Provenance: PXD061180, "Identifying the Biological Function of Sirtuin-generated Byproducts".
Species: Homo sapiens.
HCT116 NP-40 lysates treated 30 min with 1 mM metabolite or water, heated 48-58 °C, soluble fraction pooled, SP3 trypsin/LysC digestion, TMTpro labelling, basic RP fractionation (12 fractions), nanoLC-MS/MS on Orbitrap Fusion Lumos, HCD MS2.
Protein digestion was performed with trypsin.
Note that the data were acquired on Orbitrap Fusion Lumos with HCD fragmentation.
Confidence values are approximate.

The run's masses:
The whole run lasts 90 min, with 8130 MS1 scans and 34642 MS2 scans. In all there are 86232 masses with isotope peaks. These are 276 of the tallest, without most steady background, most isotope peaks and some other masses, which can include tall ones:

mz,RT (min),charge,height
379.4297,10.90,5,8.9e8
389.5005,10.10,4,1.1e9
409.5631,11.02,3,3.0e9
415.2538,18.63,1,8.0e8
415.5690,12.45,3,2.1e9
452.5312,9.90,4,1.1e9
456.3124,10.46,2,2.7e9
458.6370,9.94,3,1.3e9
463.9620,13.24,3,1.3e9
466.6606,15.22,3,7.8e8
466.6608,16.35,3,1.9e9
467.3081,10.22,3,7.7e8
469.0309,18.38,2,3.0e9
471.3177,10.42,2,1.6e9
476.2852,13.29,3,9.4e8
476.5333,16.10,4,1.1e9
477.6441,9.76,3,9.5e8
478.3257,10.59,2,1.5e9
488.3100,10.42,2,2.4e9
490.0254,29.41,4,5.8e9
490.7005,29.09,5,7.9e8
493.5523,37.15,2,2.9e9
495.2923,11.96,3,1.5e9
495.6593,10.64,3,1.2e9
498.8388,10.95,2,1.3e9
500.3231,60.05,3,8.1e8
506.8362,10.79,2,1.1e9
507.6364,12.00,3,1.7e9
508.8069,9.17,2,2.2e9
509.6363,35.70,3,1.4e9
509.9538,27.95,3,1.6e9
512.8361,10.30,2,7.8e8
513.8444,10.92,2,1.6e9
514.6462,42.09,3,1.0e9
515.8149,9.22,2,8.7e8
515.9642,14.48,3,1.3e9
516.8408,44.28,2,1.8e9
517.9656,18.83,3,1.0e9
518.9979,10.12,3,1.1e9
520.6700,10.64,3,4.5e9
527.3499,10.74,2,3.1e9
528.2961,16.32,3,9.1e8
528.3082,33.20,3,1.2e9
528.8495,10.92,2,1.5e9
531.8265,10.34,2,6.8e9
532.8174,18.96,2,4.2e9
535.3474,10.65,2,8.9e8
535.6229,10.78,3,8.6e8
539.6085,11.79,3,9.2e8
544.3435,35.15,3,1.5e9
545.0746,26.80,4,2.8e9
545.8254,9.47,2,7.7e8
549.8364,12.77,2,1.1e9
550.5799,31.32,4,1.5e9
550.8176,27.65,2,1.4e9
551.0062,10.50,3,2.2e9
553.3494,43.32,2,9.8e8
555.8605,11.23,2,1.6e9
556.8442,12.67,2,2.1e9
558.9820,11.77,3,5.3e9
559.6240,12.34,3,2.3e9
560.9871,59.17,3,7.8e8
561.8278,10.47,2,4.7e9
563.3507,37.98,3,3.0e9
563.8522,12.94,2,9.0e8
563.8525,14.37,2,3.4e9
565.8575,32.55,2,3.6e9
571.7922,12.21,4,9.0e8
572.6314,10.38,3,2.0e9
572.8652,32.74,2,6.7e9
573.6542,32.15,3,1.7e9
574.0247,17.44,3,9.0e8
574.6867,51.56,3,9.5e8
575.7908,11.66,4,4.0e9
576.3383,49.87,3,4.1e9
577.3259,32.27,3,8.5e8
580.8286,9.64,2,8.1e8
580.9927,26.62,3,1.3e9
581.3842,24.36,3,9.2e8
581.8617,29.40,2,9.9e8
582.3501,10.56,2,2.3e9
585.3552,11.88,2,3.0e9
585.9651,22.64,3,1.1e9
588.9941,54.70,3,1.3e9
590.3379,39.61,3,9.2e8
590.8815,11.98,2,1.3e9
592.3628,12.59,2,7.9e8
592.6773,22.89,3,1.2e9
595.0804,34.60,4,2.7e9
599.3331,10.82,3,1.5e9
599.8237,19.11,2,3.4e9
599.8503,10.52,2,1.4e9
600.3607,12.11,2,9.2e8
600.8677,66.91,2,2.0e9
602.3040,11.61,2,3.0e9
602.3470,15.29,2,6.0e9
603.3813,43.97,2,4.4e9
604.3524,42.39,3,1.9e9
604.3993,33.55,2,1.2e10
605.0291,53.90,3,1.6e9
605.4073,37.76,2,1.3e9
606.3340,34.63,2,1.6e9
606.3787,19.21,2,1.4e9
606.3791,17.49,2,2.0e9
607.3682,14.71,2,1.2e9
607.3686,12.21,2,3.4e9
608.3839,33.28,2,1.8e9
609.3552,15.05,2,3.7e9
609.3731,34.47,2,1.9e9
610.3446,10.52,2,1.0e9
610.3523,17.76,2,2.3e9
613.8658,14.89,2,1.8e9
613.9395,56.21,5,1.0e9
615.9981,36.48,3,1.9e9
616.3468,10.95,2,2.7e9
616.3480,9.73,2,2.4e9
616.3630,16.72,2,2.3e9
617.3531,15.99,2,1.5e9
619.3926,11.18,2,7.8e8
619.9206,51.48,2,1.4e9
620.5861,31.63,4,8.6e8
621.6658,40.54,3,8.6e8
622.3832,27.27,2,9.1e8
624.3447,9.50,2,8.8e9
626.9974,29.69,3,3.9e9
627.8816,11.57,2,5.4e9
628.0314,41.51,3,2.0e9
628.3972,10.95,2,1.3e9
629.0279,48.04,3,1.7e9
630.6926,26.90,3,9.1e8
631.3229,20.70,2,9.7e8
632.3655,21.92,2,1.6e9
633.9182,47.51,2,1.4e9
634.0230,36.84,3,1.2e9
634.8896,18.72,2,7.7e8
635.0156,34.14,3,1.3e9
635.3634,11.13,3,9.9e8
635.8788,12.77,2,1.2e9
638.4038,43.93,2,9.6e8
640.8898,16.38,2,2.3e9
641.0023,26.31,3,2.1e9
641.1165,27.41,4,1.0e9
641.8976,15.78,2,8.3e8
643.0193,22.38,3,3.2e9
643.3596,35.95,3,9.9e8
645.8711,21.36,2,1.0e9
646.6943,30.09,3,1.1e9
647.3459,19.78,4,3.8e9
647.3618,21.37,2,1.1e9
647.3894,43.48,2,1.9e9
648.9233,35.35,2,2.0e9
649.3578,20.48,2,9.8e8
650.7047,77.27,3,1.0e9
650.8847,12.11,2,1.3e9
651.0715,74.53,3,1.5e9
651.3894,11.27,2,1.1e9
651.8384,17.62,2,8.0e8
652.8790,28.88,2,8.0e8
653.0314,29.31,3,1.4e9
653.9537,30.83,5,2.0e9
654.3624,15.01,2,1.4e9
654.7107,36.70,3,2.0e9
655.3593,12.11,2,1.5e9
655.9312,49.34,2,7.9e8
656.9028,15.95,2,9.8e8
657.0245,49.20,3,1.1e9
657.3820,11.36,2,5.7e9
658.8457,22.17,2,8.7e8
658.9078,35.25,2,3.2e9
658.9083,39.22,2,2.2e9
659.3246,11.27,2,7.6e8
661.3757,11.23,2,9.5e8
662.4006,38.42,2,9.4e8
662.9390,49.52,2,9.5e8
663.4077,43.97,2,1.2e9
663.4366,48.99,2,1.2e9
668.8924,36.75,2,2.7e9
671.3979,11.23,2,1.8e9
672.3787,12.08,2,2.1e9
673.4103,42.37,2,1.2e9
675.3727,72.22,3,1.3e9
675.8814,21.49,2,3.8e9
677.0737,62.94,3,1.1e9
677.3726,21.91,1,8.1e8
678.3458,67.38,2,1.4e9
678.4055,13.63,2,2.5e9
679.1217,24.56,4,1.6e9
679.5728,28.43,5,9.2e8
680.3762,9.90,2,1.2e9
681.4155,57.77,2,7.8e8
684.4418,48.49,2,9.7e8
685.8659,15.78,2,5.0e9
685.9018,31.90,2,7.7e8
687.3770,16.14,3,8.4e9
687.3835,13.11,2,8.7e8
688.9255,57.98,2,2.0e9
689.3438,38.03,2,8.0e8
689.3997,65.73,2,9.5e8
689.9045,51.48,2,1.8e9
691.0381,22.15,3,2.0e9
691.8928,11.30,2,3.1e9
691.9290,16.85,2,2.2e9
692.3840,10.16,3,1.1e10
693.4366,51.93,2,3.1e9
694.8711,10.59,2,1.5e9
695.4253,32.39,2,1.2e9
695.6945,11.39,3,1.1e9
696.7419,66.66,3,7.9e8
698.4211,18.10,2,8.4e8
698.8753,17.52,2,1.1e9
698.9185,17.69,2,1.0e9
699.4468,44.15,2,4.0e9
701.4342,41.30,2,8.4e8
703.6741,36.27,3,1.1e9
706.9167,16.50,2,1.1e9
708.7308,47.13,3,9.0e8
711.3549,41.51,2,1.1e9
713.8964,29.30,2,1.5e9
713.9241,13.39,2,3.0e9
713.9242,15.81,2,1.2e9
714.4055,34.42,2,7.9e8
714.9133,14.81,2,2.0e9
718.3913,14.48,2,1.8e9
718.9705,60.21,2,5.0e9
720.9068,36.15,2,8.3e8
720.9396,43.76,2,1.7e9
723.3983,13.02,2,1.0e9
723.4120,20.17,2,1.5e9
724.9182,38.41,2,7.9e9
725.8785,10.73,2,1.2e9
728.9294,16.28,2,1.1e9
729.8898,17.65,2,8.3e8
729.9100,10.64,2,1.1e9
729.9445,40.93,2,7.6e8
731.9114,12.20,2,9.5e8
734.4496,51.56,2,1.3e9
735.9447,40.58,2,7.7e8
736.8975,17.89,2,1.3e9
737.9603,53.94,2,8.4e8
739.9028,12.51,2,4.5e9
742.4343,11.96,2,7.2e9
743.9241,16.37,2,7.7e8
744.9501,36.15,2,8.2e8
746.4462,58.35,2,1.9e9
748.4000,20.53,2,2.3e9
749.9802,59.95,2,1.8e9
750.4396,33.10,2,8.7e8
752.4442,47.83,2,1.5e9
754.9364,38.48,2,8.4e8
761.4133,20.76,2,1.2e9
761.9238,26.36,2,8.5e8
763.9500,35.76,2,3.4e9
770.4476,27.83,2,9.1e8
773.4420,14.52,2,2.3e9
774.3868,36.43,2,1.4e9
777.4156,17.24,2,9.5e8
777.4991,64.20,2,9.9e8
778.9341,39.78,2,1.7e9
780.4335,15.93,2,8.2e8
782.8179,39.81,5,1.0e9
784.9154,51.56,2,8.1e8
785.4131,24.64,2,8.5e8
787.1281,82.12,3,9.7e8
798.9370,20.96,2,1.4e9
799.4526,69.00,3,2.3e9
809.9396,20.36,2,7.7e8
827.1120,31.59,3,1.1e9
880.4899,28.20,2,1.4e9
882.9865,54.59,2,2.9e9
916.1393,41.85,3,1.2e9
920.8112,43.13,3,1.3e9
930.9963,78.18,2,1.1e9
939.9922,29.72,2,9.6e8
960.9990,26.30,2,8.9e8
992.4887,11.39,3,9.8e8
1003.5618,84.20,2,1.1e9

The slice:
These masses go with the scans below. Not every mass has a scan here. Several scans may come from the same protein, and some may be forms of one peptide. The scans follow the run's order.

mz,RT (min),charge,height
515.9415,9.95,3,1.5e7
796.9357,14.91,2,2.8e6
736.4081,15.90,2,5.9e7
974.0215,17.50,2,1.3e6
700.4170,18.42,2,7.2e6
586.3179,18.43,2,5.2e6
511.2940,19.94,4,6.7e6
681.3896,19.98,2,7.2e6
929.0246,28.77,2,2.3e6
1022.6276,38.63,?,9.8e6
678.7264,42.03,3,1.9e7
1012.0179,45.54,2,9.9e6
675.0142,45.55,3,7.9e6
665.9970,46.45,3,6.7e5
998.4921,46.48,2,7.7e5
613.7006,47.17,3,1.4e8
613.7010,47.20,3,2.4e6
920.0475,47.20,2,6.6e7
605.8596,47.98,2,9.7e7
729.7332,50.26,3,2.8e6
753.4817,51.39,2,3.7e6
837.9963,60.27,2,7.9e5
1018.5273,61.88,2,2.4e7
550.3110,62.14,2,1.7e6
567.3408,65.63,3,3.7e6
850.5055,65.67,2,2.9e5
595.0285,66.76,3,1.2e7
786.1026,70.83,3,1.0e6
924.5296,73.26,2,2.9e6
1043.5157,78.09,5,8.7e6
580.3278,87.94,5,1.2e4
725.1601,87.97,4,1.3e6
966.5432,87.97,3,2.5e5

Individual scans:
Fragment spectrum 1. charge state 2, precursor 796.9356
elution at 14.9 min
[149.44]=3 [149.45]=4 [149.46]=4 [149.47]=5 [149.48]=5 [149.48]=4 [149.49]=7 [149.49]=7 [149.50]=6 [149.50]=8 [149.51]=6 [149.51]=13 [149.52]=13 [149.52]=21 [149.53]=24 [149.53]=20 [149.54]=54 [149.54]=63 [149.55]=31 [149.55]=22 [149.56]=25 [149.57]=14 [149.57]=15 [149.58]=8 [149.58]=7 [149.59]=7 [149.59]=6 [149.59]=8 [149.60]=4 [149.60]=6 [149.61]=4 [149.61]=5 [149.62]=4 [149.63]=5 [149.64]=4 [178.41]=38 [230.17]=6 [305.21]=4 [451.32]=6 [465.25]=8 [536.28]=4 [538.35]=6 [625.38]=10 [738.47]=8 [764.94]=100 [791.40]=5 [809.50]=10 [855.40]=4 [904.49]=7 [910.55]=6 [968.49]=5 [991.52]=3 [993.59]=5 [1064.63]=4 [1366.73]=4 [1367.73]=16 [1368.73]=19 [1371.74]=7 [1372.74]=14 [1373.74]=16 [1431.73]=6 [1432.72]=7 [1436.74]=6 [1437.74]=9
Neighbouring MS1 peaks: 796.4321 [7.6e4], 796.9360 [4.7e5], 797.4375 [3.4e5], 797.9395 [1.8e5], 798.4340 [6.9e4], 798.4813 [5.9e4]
What each peak is:
764.94  prec-CH4SO++
809.50  y5
625.38  y3
465.25  b1
738.47  y4
904.49  b6-CH4SO
910.55  y6
451.32  y1
538.35  y2
968.49  b6
791.40  b5-CH4SO
993.59  y7-CH4SO
536.28  b2
855.40  b5
1064.63  y8-CH4SO
305.21  tag ion
991.52  b7-CH4SO
Interpretation: (tmtpro)-C(cam)AM(ox)TALSSK(tmtpro)
Probability: 90%

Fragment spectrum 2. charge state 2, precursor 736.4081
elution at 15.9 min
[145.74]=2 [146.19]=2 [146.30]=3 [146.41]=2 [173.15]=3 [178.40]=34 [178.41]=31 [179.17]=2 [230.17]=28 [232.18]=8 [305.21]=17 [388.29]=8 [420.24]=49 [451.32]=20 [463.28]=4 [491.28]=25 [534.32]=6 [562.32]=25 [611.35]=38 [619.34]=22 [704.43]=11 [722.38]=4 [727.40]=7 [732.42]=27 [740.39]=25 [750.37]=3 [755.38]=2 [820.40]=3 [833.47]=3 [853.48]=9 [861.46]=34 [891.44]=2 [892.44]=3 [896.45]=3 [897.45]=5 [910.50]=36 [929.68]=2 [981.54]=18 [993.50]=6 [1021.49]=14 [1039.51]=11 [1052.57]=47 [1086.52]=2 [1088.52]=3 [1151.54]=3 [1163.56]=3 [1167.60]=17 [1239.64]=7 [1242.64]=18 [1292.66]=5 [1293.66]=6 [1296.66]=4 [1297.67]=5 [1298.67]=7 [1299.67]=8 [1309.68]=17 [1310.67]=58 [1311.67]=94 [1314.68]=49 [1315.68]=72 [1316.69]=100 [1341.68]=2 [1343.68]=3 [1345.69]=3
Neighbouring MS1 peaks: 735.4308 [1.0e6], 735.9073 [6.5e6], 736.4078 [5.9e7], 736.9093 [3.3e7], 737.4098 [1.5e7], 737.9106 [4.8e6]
What each peak is:
420.24  b1
1052.57  y7
611.35  y2
910.50  y5
861.46  b6
732.42  b5
562.32  b3
491.28  b2
740.39  y3
619.34  b4
451.32  y1
981.54  y6
305.21  tag ion
1021.49  b7
704.43  a5
853.48  y4
727.40  prec-H2O++
993.50  a7
534.32  a3
463.28  a2
722.38  y3-H2O
833.47  a6
Interpretation: (tmtpro)-DAAGLEC(cam)K(tmtpro)
Probability: 99%

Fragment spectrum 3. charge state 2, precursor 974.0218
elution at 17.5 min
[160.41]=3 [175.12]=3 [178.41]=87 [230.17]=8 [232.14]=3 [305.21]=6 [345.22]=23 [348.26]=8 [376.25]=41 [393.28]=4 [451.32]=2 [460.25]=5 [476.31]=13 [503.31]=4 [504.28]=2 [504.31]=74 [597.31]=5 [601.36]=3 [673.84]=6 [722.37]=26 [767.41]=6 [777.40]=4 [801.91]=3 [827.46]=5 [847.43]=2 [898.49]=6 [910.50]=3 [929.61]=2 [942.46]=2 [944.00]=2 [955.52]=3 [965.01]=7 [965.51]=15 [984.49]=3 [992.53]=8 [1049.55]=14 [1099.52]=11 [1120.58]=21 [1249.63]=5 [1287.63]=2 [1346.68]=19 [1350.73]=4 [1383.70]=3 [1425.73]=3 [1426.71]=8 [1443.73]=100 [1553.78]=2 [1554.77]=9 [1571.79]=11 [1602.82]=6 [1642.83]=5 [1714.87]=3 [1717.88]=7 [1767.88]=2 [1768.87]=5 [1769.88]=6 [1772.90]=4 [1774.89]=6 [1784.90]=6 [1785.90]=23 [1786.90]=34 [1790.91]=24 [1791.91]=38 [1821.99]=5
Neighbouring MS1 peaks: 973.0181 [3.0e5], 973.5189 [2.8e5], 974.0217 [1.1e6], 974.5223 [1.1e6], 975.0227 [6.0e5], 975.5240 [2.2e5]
What each peak is:
1443.73  y14
504.31  b2
376.25  b1
722.37  y14++
345.22  y3
1120.58  y11
1346.68  y13
965.51  prec-NH3++
1049.55  y10
476.31  a2
1571.79  y15
1554.77  y15-NH3
348.26  a1
992.53  y9
1426.71  y14-NH3
965.01  prec-H2O++
673.84  y13++
1602.82  b13
898.49  b6
305.21  tag ion
767.41  y7
597.31  y5
827.46  b5
460.25  y4
1249.63  y12
1350.73  b11
777.40  y15-H2O++
175.12  y1
955.52  b7
232.14  y2
1425.73  y14-H2O
601.36  b3
801.91  b13++
1553.78  y15-H2O
Interpretation: (tmtpro)-AQPPEAGPQGLHDLGR
Probability: 99%

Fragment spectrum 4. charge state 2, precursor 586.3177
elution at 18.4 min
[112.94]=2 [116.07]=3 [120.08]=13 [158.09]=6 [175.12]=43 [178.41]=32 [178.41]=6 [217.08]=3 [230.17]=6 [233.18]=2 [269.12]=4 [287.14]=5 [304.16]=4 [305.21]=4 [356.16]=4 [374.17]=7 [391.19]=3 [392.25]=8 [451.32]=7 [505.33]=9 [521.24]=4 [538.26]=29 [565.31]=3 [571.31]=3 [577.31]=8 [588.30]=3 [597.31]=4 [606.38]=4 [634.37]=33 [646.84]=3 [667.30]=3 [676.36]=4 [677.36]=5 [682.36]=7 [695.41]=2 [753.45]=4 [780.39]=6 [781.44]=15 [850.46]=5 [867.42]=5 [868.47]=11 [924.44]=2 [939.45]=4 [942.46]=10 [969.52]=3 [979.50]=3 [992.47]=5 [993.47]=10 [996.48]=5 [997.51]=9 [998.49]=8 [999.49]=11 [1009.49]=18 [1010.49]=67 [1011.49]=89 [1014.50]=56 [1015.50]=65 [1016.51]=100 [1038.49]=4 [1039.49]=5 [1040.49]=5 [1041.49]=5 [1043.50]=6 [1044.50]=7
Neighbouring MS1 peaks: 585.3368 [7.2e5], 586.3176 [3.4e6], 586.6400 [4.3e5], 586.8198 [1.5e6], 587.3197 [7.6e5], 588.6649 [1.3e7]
What each peak is:
175.12  y1
634.37  b3
538.26  y4
781.44  b4
120.08  F immonium
868.47  b5
505.33  b2
997.51  b6
392.25  b1
577.31  prec-H2O++
374.17  y3-NH3
780.39  y6
158.09  y1-NH3
850.46  b5-H2O
287.14  y2-NH3
521.24  y4-NH3
606.38  a3
305.21  tag ion
304.16  y2
753.45  a4
979.50  b6-H2O
667.30  y5
391.19  y3
969.52  a6
Interpretation: (tmtpro)-SLEFSER
Probability: 99%

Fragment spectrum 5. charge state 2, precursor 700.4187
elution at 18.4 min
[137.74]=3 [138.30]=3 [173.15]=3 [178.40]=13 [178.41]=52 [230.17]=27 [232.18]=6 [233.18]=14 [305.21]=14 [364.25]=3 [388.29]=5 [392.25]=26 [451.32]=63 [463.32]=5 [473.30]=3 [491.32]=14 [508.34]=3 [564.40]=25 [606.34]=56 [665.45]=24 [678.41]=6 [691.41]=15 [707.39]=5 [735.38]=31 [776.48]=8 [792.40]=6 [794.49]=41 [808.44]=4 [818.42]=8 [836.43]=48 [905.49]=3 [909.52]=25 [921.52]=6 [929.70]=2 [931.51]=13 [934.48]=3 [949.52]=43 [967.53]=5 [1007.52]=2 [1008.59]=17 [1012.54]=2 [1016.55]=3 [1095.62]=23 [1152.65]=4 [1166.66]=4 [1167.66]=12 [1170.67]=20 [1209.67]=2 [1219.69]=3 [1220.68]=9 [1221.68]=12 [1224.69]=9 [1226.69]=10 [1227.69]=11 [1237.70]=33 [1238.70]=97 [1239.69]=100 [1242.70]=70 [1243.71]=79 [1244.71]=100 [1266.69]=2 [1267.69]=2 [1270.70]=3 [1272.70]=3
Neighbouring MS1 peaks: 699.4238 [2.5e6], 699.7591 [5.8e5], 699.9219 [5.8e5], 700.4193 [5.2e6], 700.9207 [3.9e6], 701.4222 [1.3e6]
What each peak is:
451.32  y1
606.34  b3
836.43  b5
949.52  b6
794.49  y4
735.38  b4
392.25  b1
909.52  y5
564.40  y2
665.45  y3
1008.59  y6
691.41  prec-H2O++
305.21  tag ion
491.32  b2
931.51  b6-H2O
818.42  b5-H2O
776.48  y4-H2O
921.52  a6
707.39  a4
463.32  a2
808.44  a5
364.25  a1
473.30  b2-H2O
Interpretation: (tmtpro)-SVDETIK(tmtpro)
Probability: 99%

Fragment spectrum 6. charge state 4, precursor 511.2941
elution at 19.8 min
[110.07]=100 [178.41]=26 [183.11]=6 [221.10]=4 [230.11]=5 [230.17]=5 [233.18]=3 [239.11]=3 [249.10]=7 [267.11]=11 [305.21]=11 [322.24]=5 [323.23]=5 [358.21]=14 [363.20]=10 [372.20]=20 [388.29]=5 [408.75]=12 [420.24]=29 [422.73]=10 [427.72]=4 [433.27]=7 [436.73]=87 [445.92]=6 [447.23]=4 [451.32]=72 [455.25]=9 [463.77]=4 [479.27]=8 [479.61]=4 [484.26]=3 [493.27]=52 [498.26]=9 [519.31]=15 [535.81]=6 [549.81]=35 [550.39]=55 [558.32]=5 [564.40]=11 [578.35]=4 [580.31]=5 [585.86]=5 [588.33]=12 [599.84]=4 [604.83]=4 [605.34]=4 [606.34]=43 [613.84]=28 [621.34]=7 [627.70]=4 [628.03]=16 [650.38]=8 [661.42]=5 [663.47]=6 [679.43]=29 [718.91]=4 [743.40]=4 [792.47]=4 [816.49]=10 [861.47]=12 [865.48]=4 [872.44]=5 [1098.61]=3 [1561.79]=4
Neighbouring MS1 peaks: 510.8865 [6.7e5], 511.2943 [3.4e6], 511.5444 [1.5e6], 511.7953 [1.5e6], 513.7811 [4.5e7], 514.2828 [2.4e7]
What each peak is:
110.07  H immonium
436.73  b5++
451.32  y1
550.39  y2
493.27  b6++
606.34  b3
549.81  b7++
420.24  b1
679.43  y3
613.84  b8++
372.20  b4++
519.31  b2
588.33  b3-H2O
408.75  y4++
267.11  HE internal
305.21  tag ion
363.20  b4-H2O++
816.49  y4
498.26  b10+++
455.25  b9+++
650.38  y8++
249.10  HE-H2O internal
872.44  b5
661.42  y3-H2O
585.86  y7++
479.61  y9+++
463.77  y5-H2O++
743.40  b4
427.72  b5-H2O++
578.35  a3
718.91  y9++
605.34  b8-H2O++ iso1
604.83  b8-H2O++
1098.61  b7
239.11  HE-CO internal
484.26  b6-H2O++
Interpretation: (tmtpro)-DVSHEIIQHEVK(tmtpro)
Probability: 99%

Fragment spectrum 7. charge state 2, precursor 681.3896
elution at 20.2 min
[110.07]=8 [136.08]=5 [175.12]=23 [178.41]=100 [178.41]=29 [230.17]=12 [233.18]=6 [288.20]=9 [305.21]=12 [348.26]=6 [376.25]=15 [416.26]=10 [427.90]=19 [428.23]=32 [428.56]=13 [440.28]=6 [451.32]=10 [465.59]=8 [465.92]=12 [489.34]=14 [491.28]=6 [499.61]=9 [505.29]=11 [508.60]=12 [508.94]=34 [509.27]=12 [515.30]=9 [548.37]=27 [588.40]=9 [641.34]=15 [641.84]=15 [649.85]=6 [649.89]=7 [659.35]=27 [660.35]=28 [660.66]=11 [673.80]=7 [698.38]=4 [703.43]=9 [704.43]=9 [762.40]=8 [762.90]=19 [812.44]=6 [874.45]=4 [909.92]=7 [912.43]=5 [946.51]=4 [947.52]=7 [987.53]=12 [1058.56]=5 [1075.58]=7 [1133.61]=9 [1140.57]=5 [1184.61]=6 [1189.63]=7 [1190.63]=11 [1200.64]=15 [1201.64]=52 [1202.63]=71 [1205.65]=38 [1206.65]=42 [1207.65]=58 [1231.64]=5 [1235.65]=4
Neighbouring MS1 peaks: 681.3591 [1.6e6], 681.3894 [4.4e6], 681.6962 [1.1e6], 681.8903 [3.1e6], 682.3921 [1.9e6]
What each peak is:
659.35  y5
175.12  y1
376.25  b1
641.34  y5-H2O
489.34  b2
305.21  tag ion
416.26  y3
703.43  b4
288.20  y2
588.40  b3
348.26  a1
946.51  b6
Interpretation: (tmtpro)-ALVDNEQLR
Probability: 90%

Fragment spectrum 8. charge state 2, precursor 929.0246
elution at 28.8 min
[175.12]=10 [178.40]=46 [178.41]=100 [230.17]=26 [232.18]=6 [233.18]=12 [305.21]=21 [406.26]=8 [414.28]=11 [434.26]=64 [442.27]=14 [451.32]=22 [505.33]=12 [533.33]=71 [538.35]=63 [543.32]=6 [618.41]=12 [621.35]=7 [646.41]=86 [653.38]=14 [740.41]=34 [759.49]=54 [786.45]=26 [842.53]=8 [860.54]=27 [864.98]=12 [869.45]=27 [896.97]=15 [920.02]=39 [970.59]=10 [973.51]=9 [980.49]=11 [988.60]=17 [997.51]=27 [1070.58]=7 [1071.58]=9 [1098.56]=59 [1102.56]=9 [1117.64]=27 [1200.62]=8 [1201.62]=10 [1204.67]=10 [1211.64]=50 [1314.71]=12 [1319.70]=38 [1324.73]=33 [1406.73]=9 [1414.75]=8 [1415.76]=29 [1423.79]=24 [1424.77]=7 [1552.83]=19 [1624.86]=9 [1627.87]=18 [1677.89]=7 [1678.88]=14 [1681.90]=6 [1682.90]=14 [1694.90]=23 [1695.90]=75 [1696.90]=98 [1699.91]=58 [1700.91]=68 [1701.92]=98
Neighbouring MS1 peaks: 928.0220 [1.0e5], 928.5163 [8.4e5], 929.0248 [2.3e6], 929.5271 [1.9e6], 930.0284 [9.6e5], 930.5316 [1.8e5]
What each peak is:
646.41  b3
533.33  b2
434.26  b1
538.35  y2
1098.56  y7
759.49  b4
1211.64  y8
920.02  prec-H2O++
1319.70  b9
740.41  y4
1324.73  y9
869.45  y5
860.54  b5
1117.64  b7
997.51  y6
1423.79  y10
451.32  y1
305.21  tag ion
988.60  b6
653.38  y3
505.33  a2
618.41  a3
980.49  y6-NH3
970.59  b6-H2O
1204.67  b8
1406.73  b10
406.26  a1
842.53  b5-H2O
Interpretation: (tmtpro)-EVILTQESDSK(tmtpro)
Probability: 99%

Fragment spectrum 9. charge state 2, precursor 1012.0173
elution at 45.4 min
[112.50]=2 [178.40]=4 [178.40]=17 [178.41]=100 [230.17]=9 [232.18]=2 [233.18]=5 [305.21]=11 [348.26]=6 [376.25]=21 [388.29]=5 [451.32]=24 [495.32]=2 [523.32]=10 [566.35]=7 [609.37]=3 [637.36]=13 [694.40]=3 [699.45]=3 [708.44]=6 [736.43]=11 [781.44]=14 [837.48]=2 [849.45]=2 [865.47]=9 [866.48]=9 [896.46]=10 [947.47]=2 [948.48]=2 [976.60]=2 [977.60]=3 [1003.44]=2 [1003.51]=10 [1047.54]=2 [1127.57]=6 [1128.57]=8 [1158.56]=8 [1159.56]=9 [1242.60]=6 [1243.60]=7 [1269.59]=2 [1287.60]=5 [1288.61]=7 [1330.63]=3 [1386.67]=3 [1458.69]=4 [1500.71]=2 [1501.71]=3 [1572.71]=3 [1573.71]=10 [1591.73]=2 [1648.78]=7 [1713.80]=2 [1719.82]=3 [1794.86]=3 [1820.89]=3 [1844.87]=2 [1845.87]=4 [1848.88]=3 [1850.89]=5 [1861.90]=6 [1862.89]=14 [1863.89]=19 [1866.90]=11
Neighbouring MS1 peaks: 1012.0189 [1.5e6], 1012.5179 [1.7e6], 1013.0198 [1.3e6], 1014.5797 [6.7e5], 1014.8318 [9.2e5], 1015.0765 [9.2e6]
What each peak is:
451.32  y1
376.25  b1
781.44  y4
637.36  b3
305.21  tag ion
736.43  b4
1003.51  prec-NH3++
523.32  b2
896.46  y5
866.48  b5 iso1
1159.56  y7 iso1
865.47  b5
1128.57  b7 iso1
1158.56  y7
1243.60  b8 iso1
1288.61  y8 iso1
566.35  y2
1242.60  b8
1127.57  b7
348.26  a1
708.44  a4
1287.60  y8
609.37  a3
1572.71  b11
1501.71  y10 iso1
694.40  y3
1386.67  y9
495.32  a2
837.48  a5
1500.71  y10
1269.59  y8-H2O
Interpretation: (tmtpro)-AFNVEFDDSQDK(tmtpro)
Probability: 99%

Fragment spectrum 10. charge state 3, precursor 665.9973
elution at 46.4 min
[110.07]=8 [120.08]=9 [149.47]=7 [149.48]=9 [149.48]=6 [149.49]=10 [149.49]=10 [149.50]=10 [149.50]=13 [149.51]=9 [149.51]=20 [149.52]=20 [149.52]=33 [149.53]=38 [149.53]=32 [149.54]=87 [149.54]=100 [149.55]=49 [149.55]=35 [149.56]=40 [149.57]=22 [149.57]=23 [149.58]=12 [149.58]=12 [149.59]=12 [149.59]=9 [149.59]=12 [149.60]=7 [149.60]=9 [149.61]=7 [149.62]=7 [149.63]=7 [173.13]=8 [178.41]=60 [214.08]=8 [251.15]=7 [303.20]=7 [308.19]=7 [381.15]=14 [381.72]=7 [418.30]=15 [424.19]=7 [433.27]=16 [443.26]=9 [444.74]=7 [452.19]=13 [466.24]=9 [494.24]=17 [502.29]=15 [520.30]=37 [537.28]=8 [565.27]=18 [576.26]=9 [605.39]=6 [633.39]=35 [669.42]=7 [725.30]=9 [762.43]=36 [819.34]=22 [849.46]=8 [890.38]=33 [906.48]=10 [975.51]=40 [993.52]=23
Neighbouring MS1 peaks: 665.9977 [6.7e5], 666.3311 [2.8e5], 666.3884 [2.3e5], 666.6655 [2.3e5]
What each peak is:
975.51  b7-H2O
520.30  b2
762.43  b4
633.39  b3
890.38  y8
993.52  b7
819.34  y7
433.27  b1
502.29  b2-H2O
381.15  GGEH internal
906.48  b6
576.26  y4
120.08  F immonium
849.46  b5
110.07  H immonium
605.39  a3
Interpretation: (tmtpro)-QSIESGSIAGGEHLC(cam)F
Probability: 99%

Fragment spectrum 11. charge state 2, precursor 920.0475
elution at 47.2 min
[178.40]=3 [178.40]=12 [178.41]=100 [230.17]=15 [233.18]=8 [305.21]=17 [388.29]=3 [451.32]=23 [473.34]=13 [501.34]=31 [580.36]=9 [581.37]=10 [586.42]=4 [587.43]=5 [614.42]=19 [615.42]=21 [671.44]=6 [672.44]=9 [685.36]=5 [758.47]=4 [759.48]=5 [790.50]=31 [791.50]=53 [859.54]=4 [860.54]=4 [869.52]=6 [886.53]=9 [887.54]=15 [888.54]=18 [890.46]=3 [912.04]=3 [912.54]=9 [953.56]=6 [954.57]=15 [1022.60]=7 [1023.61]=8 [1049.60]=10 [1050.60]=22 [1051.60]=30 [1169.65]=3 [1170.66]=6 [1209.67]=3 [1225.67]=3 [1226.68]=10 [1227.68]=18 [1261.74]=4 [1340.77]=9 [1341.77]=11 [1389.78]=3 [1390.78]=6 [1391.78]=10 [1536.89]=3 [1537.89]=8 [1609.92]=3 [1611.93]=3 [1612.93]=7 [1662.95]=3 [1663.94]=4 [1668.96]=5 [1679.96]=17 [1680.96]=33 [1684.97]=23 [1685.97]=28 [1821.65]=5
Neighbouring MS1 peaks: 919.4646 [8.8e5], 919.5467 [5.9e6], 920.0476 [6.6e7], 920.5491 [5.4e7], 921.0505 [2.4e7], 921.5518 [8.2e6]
What each peak is:
501.34  b2
790.50  y4
451.32  y1
614.42  b3
305.21  tag ion
473.34  a2
1049.60  b7
580.36  y2
886.53  b6
953.56  y5
671.44  b4
586.42  a3
758.47  b5
1225.67  y8
Interpretation: (tmtpro)-PVIGSQYPLEK(tmtpro)
Probability: 99%

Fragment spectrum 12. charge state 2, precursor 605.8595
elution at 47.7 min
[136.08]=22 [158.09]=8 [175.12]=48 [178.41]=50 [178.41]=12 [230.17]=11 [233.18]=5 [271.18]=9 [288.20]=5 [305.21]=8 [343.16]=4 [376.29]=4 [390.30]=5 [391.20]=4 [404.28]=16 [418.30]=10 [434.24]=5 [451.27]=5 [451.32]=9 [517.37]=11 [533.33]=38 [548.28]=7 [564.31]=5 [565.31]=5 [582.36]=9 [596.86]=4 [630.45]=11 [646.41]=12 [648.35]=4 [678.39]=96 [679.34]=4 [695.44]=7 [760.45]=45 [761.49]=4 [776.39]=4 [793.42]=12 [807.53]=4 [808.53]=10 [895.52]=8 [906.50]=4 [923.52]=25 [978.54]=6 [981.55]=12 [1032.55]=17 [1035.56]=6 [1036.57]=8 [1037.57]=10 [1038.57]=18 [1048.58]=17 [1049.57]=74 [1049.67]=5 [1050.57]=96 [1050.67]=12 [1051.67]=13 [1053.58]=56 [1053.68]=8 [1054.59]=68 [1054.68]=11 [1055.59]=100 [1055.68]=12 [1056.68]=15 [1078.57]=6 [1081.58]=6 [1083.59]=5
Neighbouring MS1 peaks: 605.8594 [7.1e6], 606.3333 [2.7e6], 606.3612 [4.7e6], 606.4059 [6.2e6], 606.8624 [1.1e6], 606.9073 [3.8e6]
What each peak is:
678.39  y5
175.12  y1
760.45  b4
533.33  b2
923.52  b5
136.08  Y immonium
646.41  b3
793.42  y6
418.30  b1
271.18  y2-NH3
895.52  a5
305.21  tag ion
158.09  y1-NH3
548.28  y4-NH3
451.27  y3
390.30  a1
288.20  y2
565.31  y4
434.24  y3-NH3
391.20  LNY internal
596.86  prec-H2O++
776.39  y6-NH3
343.16  DLN internal
Interpretation: (tmtpro)-IDLNYLR
Probability: 99%

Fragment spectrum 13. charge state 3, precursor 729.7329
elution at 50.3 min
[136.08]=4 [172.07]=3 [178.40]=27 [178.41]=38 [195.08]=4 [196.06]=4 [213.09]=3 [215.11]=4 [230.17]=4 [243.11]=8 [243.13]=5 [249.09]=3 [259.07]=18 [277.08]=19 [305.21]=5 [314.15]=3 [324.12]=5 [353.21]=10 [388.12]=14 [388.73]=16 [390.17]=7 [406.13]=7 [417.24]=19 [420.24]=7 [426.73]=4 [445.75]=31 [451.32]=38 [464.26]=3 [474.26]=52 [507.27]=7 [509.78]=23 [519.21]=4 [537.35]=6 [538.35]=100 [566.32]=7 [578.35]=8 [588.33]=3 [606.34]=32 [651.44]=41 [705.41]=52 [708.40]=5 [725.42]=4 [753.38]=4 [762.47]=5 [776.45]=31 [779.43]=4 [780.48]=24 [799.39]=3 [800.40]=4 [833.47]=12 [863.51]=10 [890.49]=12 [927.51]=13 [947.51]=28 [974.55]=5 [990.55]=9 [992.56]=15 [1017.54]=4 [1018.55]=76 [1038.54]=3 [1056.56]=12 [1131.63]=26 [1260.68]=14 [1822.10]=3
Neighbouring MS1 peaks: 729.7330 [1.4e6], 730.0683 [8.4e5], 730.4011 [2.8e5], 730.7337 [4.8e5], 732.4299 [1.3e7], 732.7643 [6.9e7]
What each peak is:
538.35  y2
1018.55  b9
705.41  b4
651.44  y3
451.32  y1
606.34  b3
776.45  b5
947.51  b8
1131.63  b10
780.48  y4
277.08  EM(ox) internal
259.07  EM(ox)-H2O internal
992.56  y6-CH4SO
388.12  EM(ox)E-H2O internal
1260.68  b11
927.51  y5
1056.56  y6
833.47  b6
890.49  b7
863.51  y5-CH4SO
990.55  a9
243.11  AGGG internal
578.35  a3
390.17  IEM(ox) internal
406.13  EM(ox)E internal
507.27  b2
420.24  b1
243.13  IE internal
305.21  tag ion
762.47  y4-H2O
708.40  prec-CH4SO+++
519.21  IEM(ox)E internal
1038.54  y6-H2O
588.33  b3-H2O
249.09  EM(ox)-CO internal
172.07  GGG internal
464.26  y5++
Interpretation: (tmtpro)-DSVVAGGGAIEM(ox)ELSK(tmtpro)
Probability: 99%

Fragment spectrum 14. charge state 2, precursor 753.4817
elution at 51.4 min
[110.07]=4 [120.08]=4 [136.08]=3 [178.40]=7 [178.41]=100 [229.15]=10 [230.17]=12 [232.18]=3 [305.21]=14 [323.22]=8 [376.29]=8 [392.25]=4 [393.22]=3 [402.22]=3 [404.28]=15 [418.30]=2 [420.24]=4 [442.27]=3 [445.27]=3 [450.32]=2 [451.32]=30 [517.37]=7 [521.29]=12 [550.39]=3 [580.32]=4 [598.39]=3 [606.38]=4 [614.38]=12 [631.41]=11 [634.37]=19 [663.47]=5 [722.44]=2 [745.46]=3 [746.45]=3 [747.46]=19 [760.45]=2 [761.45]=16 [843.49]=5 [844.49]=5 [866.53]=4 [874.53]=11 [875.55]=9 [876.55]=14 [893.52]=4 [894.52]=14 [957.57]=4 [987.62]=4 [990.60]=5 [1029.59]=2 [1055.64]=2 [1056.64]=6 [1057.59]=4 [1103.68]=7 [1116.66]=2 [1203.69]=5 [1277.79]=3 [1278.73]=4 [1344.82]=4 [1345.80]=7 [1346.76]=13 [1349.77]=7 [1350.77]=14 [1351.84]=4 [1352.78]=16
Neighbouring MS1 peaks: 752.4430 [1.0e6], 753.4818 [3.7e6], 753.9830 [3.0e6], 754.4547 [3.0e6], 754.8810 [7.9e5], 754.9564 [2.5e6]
What each peak is:
451.32  y1
404.28  b1
305.21  tag ion
614.38  b3-NH3
631.41  b3
875.55  y5
376.29  a1
517.37  b2
844.49  b5 iso1
843.49  b5
663.47  y3
550.39  y2
1055.64  b7
Interpretation: (tmtpro)-VLNPDLVK(tmtpro)
Probability: 98%

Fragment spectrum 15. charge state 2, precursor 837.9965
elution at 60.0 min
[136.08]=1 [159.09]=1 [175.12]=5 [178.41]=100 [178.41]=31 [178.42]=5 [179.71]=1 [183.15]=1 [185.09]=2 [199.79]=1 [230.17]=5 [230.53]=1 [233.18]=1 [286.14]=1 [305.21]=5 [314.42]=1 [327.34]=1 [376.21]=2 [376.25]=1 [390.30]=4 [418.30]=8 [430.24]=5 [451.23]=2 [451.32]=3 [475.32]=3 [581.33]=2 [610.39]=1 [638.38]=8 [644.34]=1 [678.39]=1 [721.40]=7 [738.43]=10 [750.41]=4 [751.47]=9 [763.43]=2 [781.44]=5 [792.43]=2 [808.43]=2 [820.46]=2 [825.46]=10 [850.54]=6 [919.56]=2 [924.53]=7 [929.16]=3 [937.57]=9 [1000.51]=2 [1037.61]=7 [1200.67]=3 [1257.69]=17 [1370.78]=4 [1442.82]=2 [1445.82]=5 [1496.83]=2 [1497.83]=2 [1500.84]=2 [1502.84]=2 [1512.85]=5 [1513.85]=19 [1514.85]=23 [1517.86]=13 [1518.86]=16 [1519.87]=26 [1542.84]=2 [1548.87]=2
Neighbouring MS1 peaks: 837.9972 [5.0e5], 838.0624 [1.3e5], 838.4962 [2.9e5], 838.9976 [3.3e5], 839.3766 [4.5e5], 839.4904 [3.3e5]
What each peak is:
1257.69  y11
738.43  y6
825.46  y7
751.47  b4
937.57  b6
638.38  b3
418.30  b1
924.53  y8
1037.61  y9
721.40  y6-NH3
850.54  b5
305.21  tag ion
175.12  y1
390.30  a1
475.32  b2
1200.67  y10
808.43  y7-NH3
451.23  PPQQ internal
919.56  b6-H2O
610.39  a3
136.08  Y immonium
Interpretation: (tmtpro)-LGYLVSPPQQIR
Probability: 99%

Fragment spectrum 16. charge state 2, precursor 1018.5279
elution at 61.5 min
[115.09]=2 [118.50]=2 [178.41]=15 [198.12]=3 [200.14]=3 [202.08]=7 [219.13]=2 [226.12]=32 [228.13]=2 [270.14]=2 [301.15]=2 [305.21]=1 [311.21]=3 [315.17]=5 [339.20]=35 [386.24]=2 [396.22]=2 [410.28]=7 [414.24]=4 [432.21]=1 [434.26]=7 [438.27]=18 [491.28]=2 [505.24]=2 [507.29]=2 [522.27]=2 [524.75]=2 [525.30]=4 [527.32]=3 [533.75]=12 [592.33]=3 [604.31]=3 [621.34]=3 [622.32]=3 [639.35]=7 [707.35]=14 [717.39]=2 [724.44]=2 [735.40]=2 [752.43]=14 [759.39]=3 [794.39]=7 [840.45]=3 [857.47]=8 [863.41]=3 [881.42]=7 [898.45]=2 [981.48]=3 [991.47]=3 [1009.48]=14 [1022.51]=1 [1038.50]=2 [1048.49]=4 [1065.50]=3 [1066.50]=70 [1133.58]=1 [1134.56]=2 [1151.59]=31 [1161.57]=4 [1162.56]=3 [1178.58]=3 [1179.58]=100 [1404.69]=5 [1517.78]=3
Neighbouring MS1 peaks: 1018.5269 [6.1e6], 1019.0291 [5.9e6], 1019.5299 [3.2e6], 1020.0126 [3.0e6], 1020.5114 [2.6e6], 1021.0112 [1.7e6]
What each peak is:
1179.58  b9
1066.50  b8
339.20  IPQ internal
226.12  PQ internal
1151.59  a9
438.27  PQLV internal
707.35  b4
1009.48  b7
857.47  y8
202.08  SN internal
639.35  PQLVSN internal
881.42  b6
434.26  b1
794.39  b5
315.17  y3-H2O
1404.69  b11
525.30  PQLVS internal
1048.49  b8-H2O
1161.57  b9-H2O
414.24  LVSN internal
991.47  b7-H2O
592.33  b3
200.14  NI-CO internal
198.12  PQ-CO internal
840.45  y8-NH3
981.48  a7
1517.78  b12
863.41  b6-H2O
1162.56  b9-NH3
301.15  VSN internal
219.13  y2
1038.50  a8
228.13  NI internal
491.28  b2
396.22  QGIP internal
305.21  tag ion
Interpretation: (tmtpro)-EGTDSSQGIPQLVSNIS
Probability: 99%

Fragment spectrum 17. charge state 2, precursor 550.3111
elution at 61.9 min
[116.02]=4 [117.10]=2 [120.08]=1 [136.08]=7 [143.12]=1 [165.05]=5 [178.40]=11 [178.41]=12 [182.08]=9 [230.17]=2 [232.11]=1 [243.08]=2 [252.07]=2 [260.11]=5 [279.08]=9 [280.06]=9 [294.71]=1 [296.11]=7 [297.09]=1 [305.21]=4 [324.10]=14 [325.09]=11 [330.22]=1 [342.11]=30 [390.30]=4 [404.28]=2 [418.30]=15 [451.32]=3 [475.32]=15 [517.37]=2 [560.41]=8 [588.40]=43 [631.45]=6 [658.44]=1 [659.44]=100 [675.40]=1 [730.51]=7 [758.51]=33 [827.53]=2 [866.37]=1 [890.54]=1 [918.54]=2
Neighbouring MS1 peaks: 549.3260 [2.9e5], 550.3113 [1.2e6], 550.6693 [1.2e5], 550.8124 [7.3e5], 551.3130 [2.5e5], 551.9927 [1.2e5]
What each peak is:
659.44  b4
588.40  b3
758.51  b5
342.11  y2
475.32  b2
418.30  b1
324.10  y2-H2O
182.08  y1
560.41  a3
136.08  Y immonium
730.51  a5
631.45  a4
260.11  VC(cam) internal
390.30  a1
305.21  tag ion
918.54  b6
232.11  VC(cam)-CO internal
890.54  a6
Interpretation: (tmtpro)-IGLAVC(cam)Y
Probability: 99%

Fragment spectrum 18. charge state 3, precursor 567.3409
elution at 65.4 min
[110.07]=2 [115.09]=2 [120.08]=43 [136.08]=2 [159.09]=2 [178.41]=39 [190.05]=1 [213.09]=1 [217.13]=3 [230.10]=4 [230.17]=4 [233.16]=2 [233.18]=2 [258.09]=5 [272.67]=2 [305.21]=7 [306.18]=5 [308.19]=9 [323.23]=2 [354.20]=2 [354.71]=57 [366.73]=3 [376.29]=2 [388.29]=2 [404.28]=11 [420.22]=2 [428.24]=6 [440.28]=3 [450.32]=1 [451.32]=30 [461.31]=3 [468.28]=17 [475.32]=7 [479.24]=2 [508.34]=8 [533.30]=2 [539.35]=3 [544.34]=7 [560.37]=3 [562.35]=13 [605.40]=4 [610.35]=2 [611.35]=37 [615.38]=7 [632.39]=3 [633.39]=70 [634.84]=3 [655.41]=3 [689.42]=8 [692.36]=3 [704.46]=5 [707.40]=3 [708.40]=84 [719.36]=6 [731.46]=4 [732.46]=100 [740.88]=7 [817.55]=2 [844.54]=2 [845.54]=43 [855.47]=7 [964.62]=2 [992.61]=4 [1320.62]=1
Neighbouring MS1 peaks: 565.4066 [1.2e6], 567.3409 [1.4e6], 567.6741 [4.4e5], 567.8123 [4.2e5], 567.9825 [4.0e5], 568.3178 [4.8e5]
What each peak is:
732.46  b5
708.40  y3
633.39  b4
354.71  y3++
120.08  F immonium
845.54  b6
611.35  y2
451.32  y1
562.35  b3
404.28  b1
855.47  y4
544.34  b3-H2O
615.38  b4-H2O
305.21  tag ion
475.32  b2
428.24  y4++
306.18  y2++
704.46  a5
258.09  PC(cam) internal
605.40  a4
230.10  PC(cam)-CO internal
992.61  b7
376.29  a1
817.55  a6
964.62  a7
Interpretation: (tmtpro)-VASAVLFPC(cam)K(tmtpro)
Probability: 99%

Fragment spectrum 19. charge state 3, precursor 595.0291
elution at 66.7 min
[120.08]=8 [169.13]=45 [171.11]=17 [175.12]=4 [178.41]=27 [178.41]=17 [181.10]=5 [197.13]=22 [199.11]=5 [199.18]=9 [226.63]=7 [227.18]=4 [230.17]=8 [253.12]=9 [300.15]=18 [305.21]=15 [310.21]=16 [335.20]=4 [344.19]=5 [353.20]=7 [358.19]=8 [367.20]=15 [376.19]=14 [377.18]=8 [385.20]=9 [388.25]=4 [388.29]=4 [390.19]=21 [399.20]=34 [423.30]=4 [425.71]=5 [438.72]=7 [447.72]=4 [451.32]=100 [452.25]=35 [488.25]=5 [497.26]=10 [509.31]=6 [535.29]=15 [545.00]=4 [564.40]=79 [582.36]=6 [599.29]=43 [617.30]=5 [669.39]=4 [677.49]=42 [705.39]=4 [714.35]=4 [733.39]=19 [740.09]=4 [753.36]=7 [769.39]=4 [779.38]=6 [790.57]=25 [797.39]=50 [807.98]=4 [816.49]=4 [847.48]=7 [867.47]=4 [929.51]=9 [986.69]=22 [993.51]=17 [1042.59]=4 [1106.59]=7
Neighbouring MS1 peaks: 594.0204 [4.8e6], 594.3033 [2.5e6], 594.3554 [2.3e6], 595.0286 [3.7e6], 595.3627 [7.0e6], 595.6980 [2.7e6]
What each peak is:
451.32  y1
564.40  y2
797.39  b4
169.13  PV-CO internal
599.29  b2
677.49  y3
452.25  b1
790.57  y4
197.13  PV internal
986.69  y6
733.39  b4-CH4SO
993.51  b6
171.11  PT-CO internal
310.21  PVI internal
305.21  tag ion
535.29  b2-CH4SO
199.18  IL-CO internal
929.51  b6-CH4SO
1106.59  b7
779.38  b4-H2O
181.10  PT-H2O internal
199.11  PT internal
769.39  a4
227.18  IL internal
1042.59  b7-CH4SO
423.30  PVIL internal
Interpretation: (tmtpro)-M(ox)M(ox)PTPVILLK(tmtpro)
Probability: 99%

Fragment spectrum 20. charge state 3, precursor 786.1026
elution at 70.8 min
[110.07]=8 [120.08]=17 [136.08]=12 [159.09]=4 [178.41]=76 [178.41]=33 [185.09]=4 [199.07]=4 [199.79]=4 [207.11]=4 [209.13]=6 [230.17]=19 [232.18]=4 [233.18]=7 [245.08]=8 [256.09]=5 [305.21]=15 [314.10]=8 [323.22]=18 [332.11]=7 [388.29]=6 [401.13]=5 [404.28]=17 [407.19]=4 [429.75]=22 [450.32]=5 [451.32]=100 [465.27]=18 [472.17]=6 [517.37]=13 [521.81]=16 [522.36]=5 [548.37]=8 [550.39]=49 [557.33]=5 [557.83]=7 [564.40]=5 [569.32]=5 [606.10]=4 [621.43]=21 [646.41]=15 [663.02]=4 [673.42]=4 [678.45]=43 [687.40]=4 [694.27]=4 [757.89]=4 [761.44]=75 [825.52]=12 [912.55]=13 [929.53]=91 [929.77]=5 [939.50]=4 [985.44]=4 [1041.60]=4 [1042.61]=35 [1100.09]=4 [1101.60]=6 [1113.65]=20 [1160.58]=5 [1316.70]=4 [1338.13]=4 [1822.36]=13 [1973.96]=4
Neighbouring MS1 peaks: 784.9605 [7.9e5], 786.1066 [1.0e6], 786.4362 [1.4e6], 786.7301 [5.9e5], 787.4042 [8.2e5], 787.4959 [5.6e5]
What each peak is:
451.32  y1
929.53  b6
761.44  b4
550.39  y2
678.45  y4
1042.61  b7
621.43  y3
1113.65  b8
120.08  F immonium
404.28  b1
305.21  tag ion
646.41  b3
517.37  b2
912.55  y6
825.52  y5
314.10  SDE-H2O internal
245.08  ED internal
332.11  SDE internal
1041.60  y7
Interpretation: (tmtpro)-VLEDPAIASDESFGAVK(tmtpro)
Probability: 99%

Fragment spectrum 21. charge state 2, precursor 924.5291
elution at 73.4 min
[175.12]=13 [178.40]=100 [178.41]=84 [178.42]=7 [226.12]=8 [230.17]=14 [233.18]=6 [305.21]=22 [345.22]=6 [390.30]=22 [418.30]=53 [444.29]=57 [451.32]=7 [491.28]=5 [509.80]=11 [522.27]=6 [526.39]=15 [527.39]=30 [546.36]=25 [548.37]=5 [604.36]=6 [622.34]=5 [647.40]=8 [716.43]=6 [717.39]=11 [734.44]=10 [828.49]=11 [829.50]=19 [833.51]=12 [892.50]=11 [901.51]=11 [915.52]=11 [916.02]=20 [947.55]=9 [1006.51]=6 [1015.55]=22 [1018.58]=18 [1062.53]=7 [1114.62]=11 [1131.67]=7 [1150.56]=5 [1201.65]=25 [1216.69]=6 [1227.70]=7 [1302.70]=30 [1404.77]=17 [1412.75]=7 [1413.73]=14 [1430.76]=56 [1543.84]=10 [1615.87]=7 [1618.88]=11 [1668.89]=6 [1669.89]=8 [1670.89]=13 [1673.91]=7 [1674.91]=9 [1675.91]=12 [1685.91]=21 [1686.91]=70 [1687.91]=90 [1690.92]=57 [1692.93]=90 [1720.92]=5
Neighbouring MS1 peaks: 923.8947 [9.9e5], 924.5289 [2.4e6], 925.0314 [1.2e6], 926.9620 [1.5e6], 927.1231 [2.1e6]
What each peak is:
444.29  y4
1430.76  y14
418.30  b1
1302.70  y13
546.36  b2
1201.65  y12
1015.55  y10
305.21  tag ion
390.30  a1
916.02  prec-NH3++
1018.58  b7
1404.77  b11
1413.73  y14-NH3
175.12  y1
833.51  b5
915.52  prec-H2O++
901.51  y9
717.39  y7
1114.62  y11
734.44  b4
947.55  b6
647.40  b3
1131.67  b8
1412.75  y14-H2O
345.22  y3
716.43  b4-H2O
Interpretation: (tmtpro)-IQTSVNALSADVLGR
Probability: 99%

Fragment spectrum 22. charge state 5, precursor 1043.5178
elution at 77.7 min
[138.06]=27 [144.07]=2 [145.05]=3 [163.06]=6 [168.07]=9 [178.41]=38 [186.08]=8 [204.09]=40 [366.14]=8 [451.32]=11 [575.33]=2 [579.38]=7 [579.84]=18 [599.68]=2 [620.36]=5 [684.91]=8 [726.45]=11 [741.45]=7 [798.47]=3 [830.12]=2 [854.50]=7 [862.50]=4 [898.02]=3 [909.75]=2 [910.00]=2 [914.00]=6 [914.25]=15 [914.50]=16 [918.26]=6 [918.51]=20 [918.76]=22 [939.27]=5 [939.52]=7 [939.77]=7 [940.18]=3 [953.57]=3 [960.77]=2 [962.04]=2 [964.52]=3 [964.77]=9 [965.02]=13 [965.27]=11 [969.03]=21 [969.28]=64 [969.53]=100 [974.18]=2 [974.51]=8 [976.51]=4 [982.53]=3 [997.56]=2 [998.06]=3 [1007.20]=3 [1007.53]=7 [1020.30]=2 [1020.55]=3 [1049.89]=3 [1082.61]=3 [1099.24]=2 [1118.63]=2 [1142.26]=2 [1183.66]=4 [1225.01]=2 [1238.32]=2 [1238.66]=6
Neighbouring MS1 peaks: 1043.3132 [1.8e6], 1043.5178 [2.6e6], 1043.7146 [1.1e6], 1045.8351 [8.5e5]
What each peak is: no assignments
Interpretation: not identified

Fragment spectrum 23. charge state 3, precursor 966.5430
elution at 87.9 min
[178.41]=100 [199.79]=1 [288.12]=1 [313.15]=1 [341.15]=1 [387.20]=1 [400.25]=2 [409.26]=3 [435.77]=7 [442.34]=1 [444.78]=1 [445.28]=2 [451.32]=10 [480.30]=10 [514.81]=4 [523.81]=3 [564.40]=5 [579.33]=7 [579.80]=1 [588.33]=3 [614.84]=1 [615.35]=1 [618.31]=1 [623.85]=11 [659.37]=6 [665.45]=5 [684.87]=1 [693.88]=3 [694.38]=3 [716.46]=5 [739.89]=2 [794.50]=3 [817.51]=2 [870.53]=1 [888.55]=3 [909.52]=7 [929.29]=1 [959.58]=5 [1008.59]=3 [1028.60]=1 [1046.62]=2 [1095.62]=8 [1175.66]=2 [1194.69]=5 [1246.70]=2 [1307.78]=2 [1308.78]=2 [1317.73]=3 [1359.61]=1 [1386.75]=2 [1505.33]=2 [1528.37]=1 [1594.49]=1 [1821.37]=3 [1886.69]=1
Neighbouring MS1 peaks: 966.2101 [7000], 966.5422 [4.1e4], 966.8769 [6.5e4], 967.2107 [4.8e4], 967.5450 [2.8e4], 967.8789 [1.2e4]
Compared with scan 5, the neutral mass is about 1497.78 Da heavier. Recurring here: that scan's y1, y2, y3, y4, y5 and y6.
What each peak is:
451.32  y1
1095.62  y7
909.52  y5
564.40  y2
665.45  y3
959.58  b7
716.46  b4
1194.69  y8
1008.59  y6
1317.73  b11
888.55  b6
794.50  y4
1246.70  b10
817.51  b5
1308.78  y9 iso1
1307.78  y9
1046.62  b8
1175.66  b9
288.12  ASE internal
870.53  b6-H2O
1028.60  b8-H2O
387.20  C(cam)LI internal
Interpretation: (tmtpro)-INALTAASEAAC(cam)LIVSVDETIK(tmtpro)
Probability: 99%

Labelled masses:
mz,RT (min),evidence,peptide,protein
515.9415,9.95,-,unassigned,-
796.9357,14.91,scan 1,(tmtpro)-C(cam)AM(ox)TALSSK(tmtpro),CCT7
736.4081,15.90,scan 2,(tmtpro)-DAAGLEC(cam)K(tmtpro),SRRT
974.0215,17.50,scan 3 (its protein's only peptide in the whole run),(tmtpro)-AQPPEAGPQGLHDLGR,ESYT2 (rests on one peptide)
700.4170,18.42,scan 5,(tmtpro)-SVDETIK(tmtpro),CCT7
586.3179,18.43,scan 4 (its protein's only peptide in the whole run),(tmtpro)-SLEFSER,PRKAR2B (rests on one peptide)
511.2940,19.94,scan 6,(tmtpro)-DVSHEIIQHEVK(tmtpro),RBBP6
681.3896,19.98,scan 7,(tmtpro)-ALVDNEQLR,HIP1R
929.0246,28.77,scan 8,(tmtpro)-EVILTQESDSK(tmtpro),TBC1D23
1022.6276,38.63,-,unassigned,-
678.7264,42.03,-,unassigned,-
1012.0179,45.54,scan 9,(tmtpro)-AFNVEFDDSQDK(tmtpro),CA2
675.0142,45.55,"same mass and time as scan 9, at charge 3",(tmtpro)-AFNVEFDDSQDK(tmtpro),CA2
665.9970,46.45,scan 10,(tmtpro)-QSIESGSIAGGEHLC(cam)F,TBC1D23
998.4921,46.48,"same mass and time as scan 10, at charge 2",(tmtpro)-QSIESGSIAGGEHLC(cam)F,TBC1D23
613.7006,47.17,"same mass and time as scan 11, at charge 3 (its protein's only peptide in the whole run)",(tmtpro)-PVIGSQYPLEK(tmtpro),CRYZ (rests on one peptide)
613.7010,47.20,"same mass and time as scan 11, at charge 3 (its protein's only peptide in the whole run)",(tmtpro)-PVIGSQYPLEK(tmtpro),CRYZ (rests on one peptide)
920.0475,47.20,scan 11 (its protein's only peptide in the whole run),(tmtpro)-PVIGSQYPLEK(tmtpro),CRYZ (rests on one peptide)
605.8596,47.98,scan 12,(tmtpro)-IDLNYLR,NIT1
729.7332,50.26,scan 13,(tmtpro)-DSVVAGGGAIEM(ox)ELSK(tmtpro),CCT7
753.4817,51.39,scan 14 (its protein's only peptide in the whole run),(tmtpro)-VLNPDLVK(tmtpro),MYBL2 (rests on one peptide)
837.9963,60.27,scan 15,(tmtpro)-LGYLVSPPQQIR,RBBP6
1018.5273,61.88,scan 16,(tmtpro)-EGTDSSQGIPQLVSNIS,CCT7
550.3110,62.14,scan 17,(tmtpro)-IGLAVC(cam)Y,NIT1
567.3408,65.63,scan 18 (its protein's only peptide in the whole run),(tmtpro)-VASAVLFPC(cam)K(tmtpro),SIAH2 (rests on one peptide)
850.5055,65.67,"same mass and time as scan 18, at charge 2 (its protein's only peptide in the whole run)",(tmtpro)-VASAVLFPC(cam)K(tmtpro),SIAH2 (rests on one peptide)
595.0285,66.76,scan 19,(tmtpro)-M(ox)M(ox)PTPVILLK(tmtpro),CCT7
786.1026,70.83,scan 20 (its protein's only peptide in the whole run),(tmtpro)-VLEDPAIASDESFGAVK(tmtpro),NADK (rests on one peptide)
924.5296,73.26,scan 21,(tmtpro)-IQTSVNALSADVLGR,CCT7
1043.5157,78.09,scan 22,unassigned,-
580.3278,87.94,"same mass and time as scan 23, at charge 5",(tmtpro)-INALTAASEAAC(cam)LIVSVDETIK(tmtpro),CCT7
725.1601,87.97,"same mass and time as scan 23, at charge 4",(tmtpro)-INALTAASEAAC(cam)LIVSVDETIK(tmtpro),CCT7
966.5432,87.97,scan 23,(tmtpro)-INALTAASEAAC(cam)LIVSVDETIK(tmtpro),CCT7

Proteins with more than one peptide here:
- Scans 1, 5, 13, 16, 19, 21 and 23: 7 peptides of T-complex protein 1 subunit eta (CCT7, Q99832). These scans cover residues 1-27, 158-166, 330-344, 403-418 and 500-521 of its 543 residues.
- Scans 6 and 15: 2 peptides of E3 ubiquitin-protein ligase RBBP6 (RBBP6, Q7Z6E9). These scans cover residues 511-522 and 1379-1390 of its 1792 residues.
- Scans 8 and 10: 2 peptides of TBC1 domain family member 23 (TBC1D23, Q9NUY8). These scans cover residues 243-253 and 385-400 of its 699 residues.
- Scans 12 and 17: 2 peptides of Deaminated glutathione amidase (NIT1, Q86X76). These scans cover residues 198-204 and 296-302 of its 327 residues.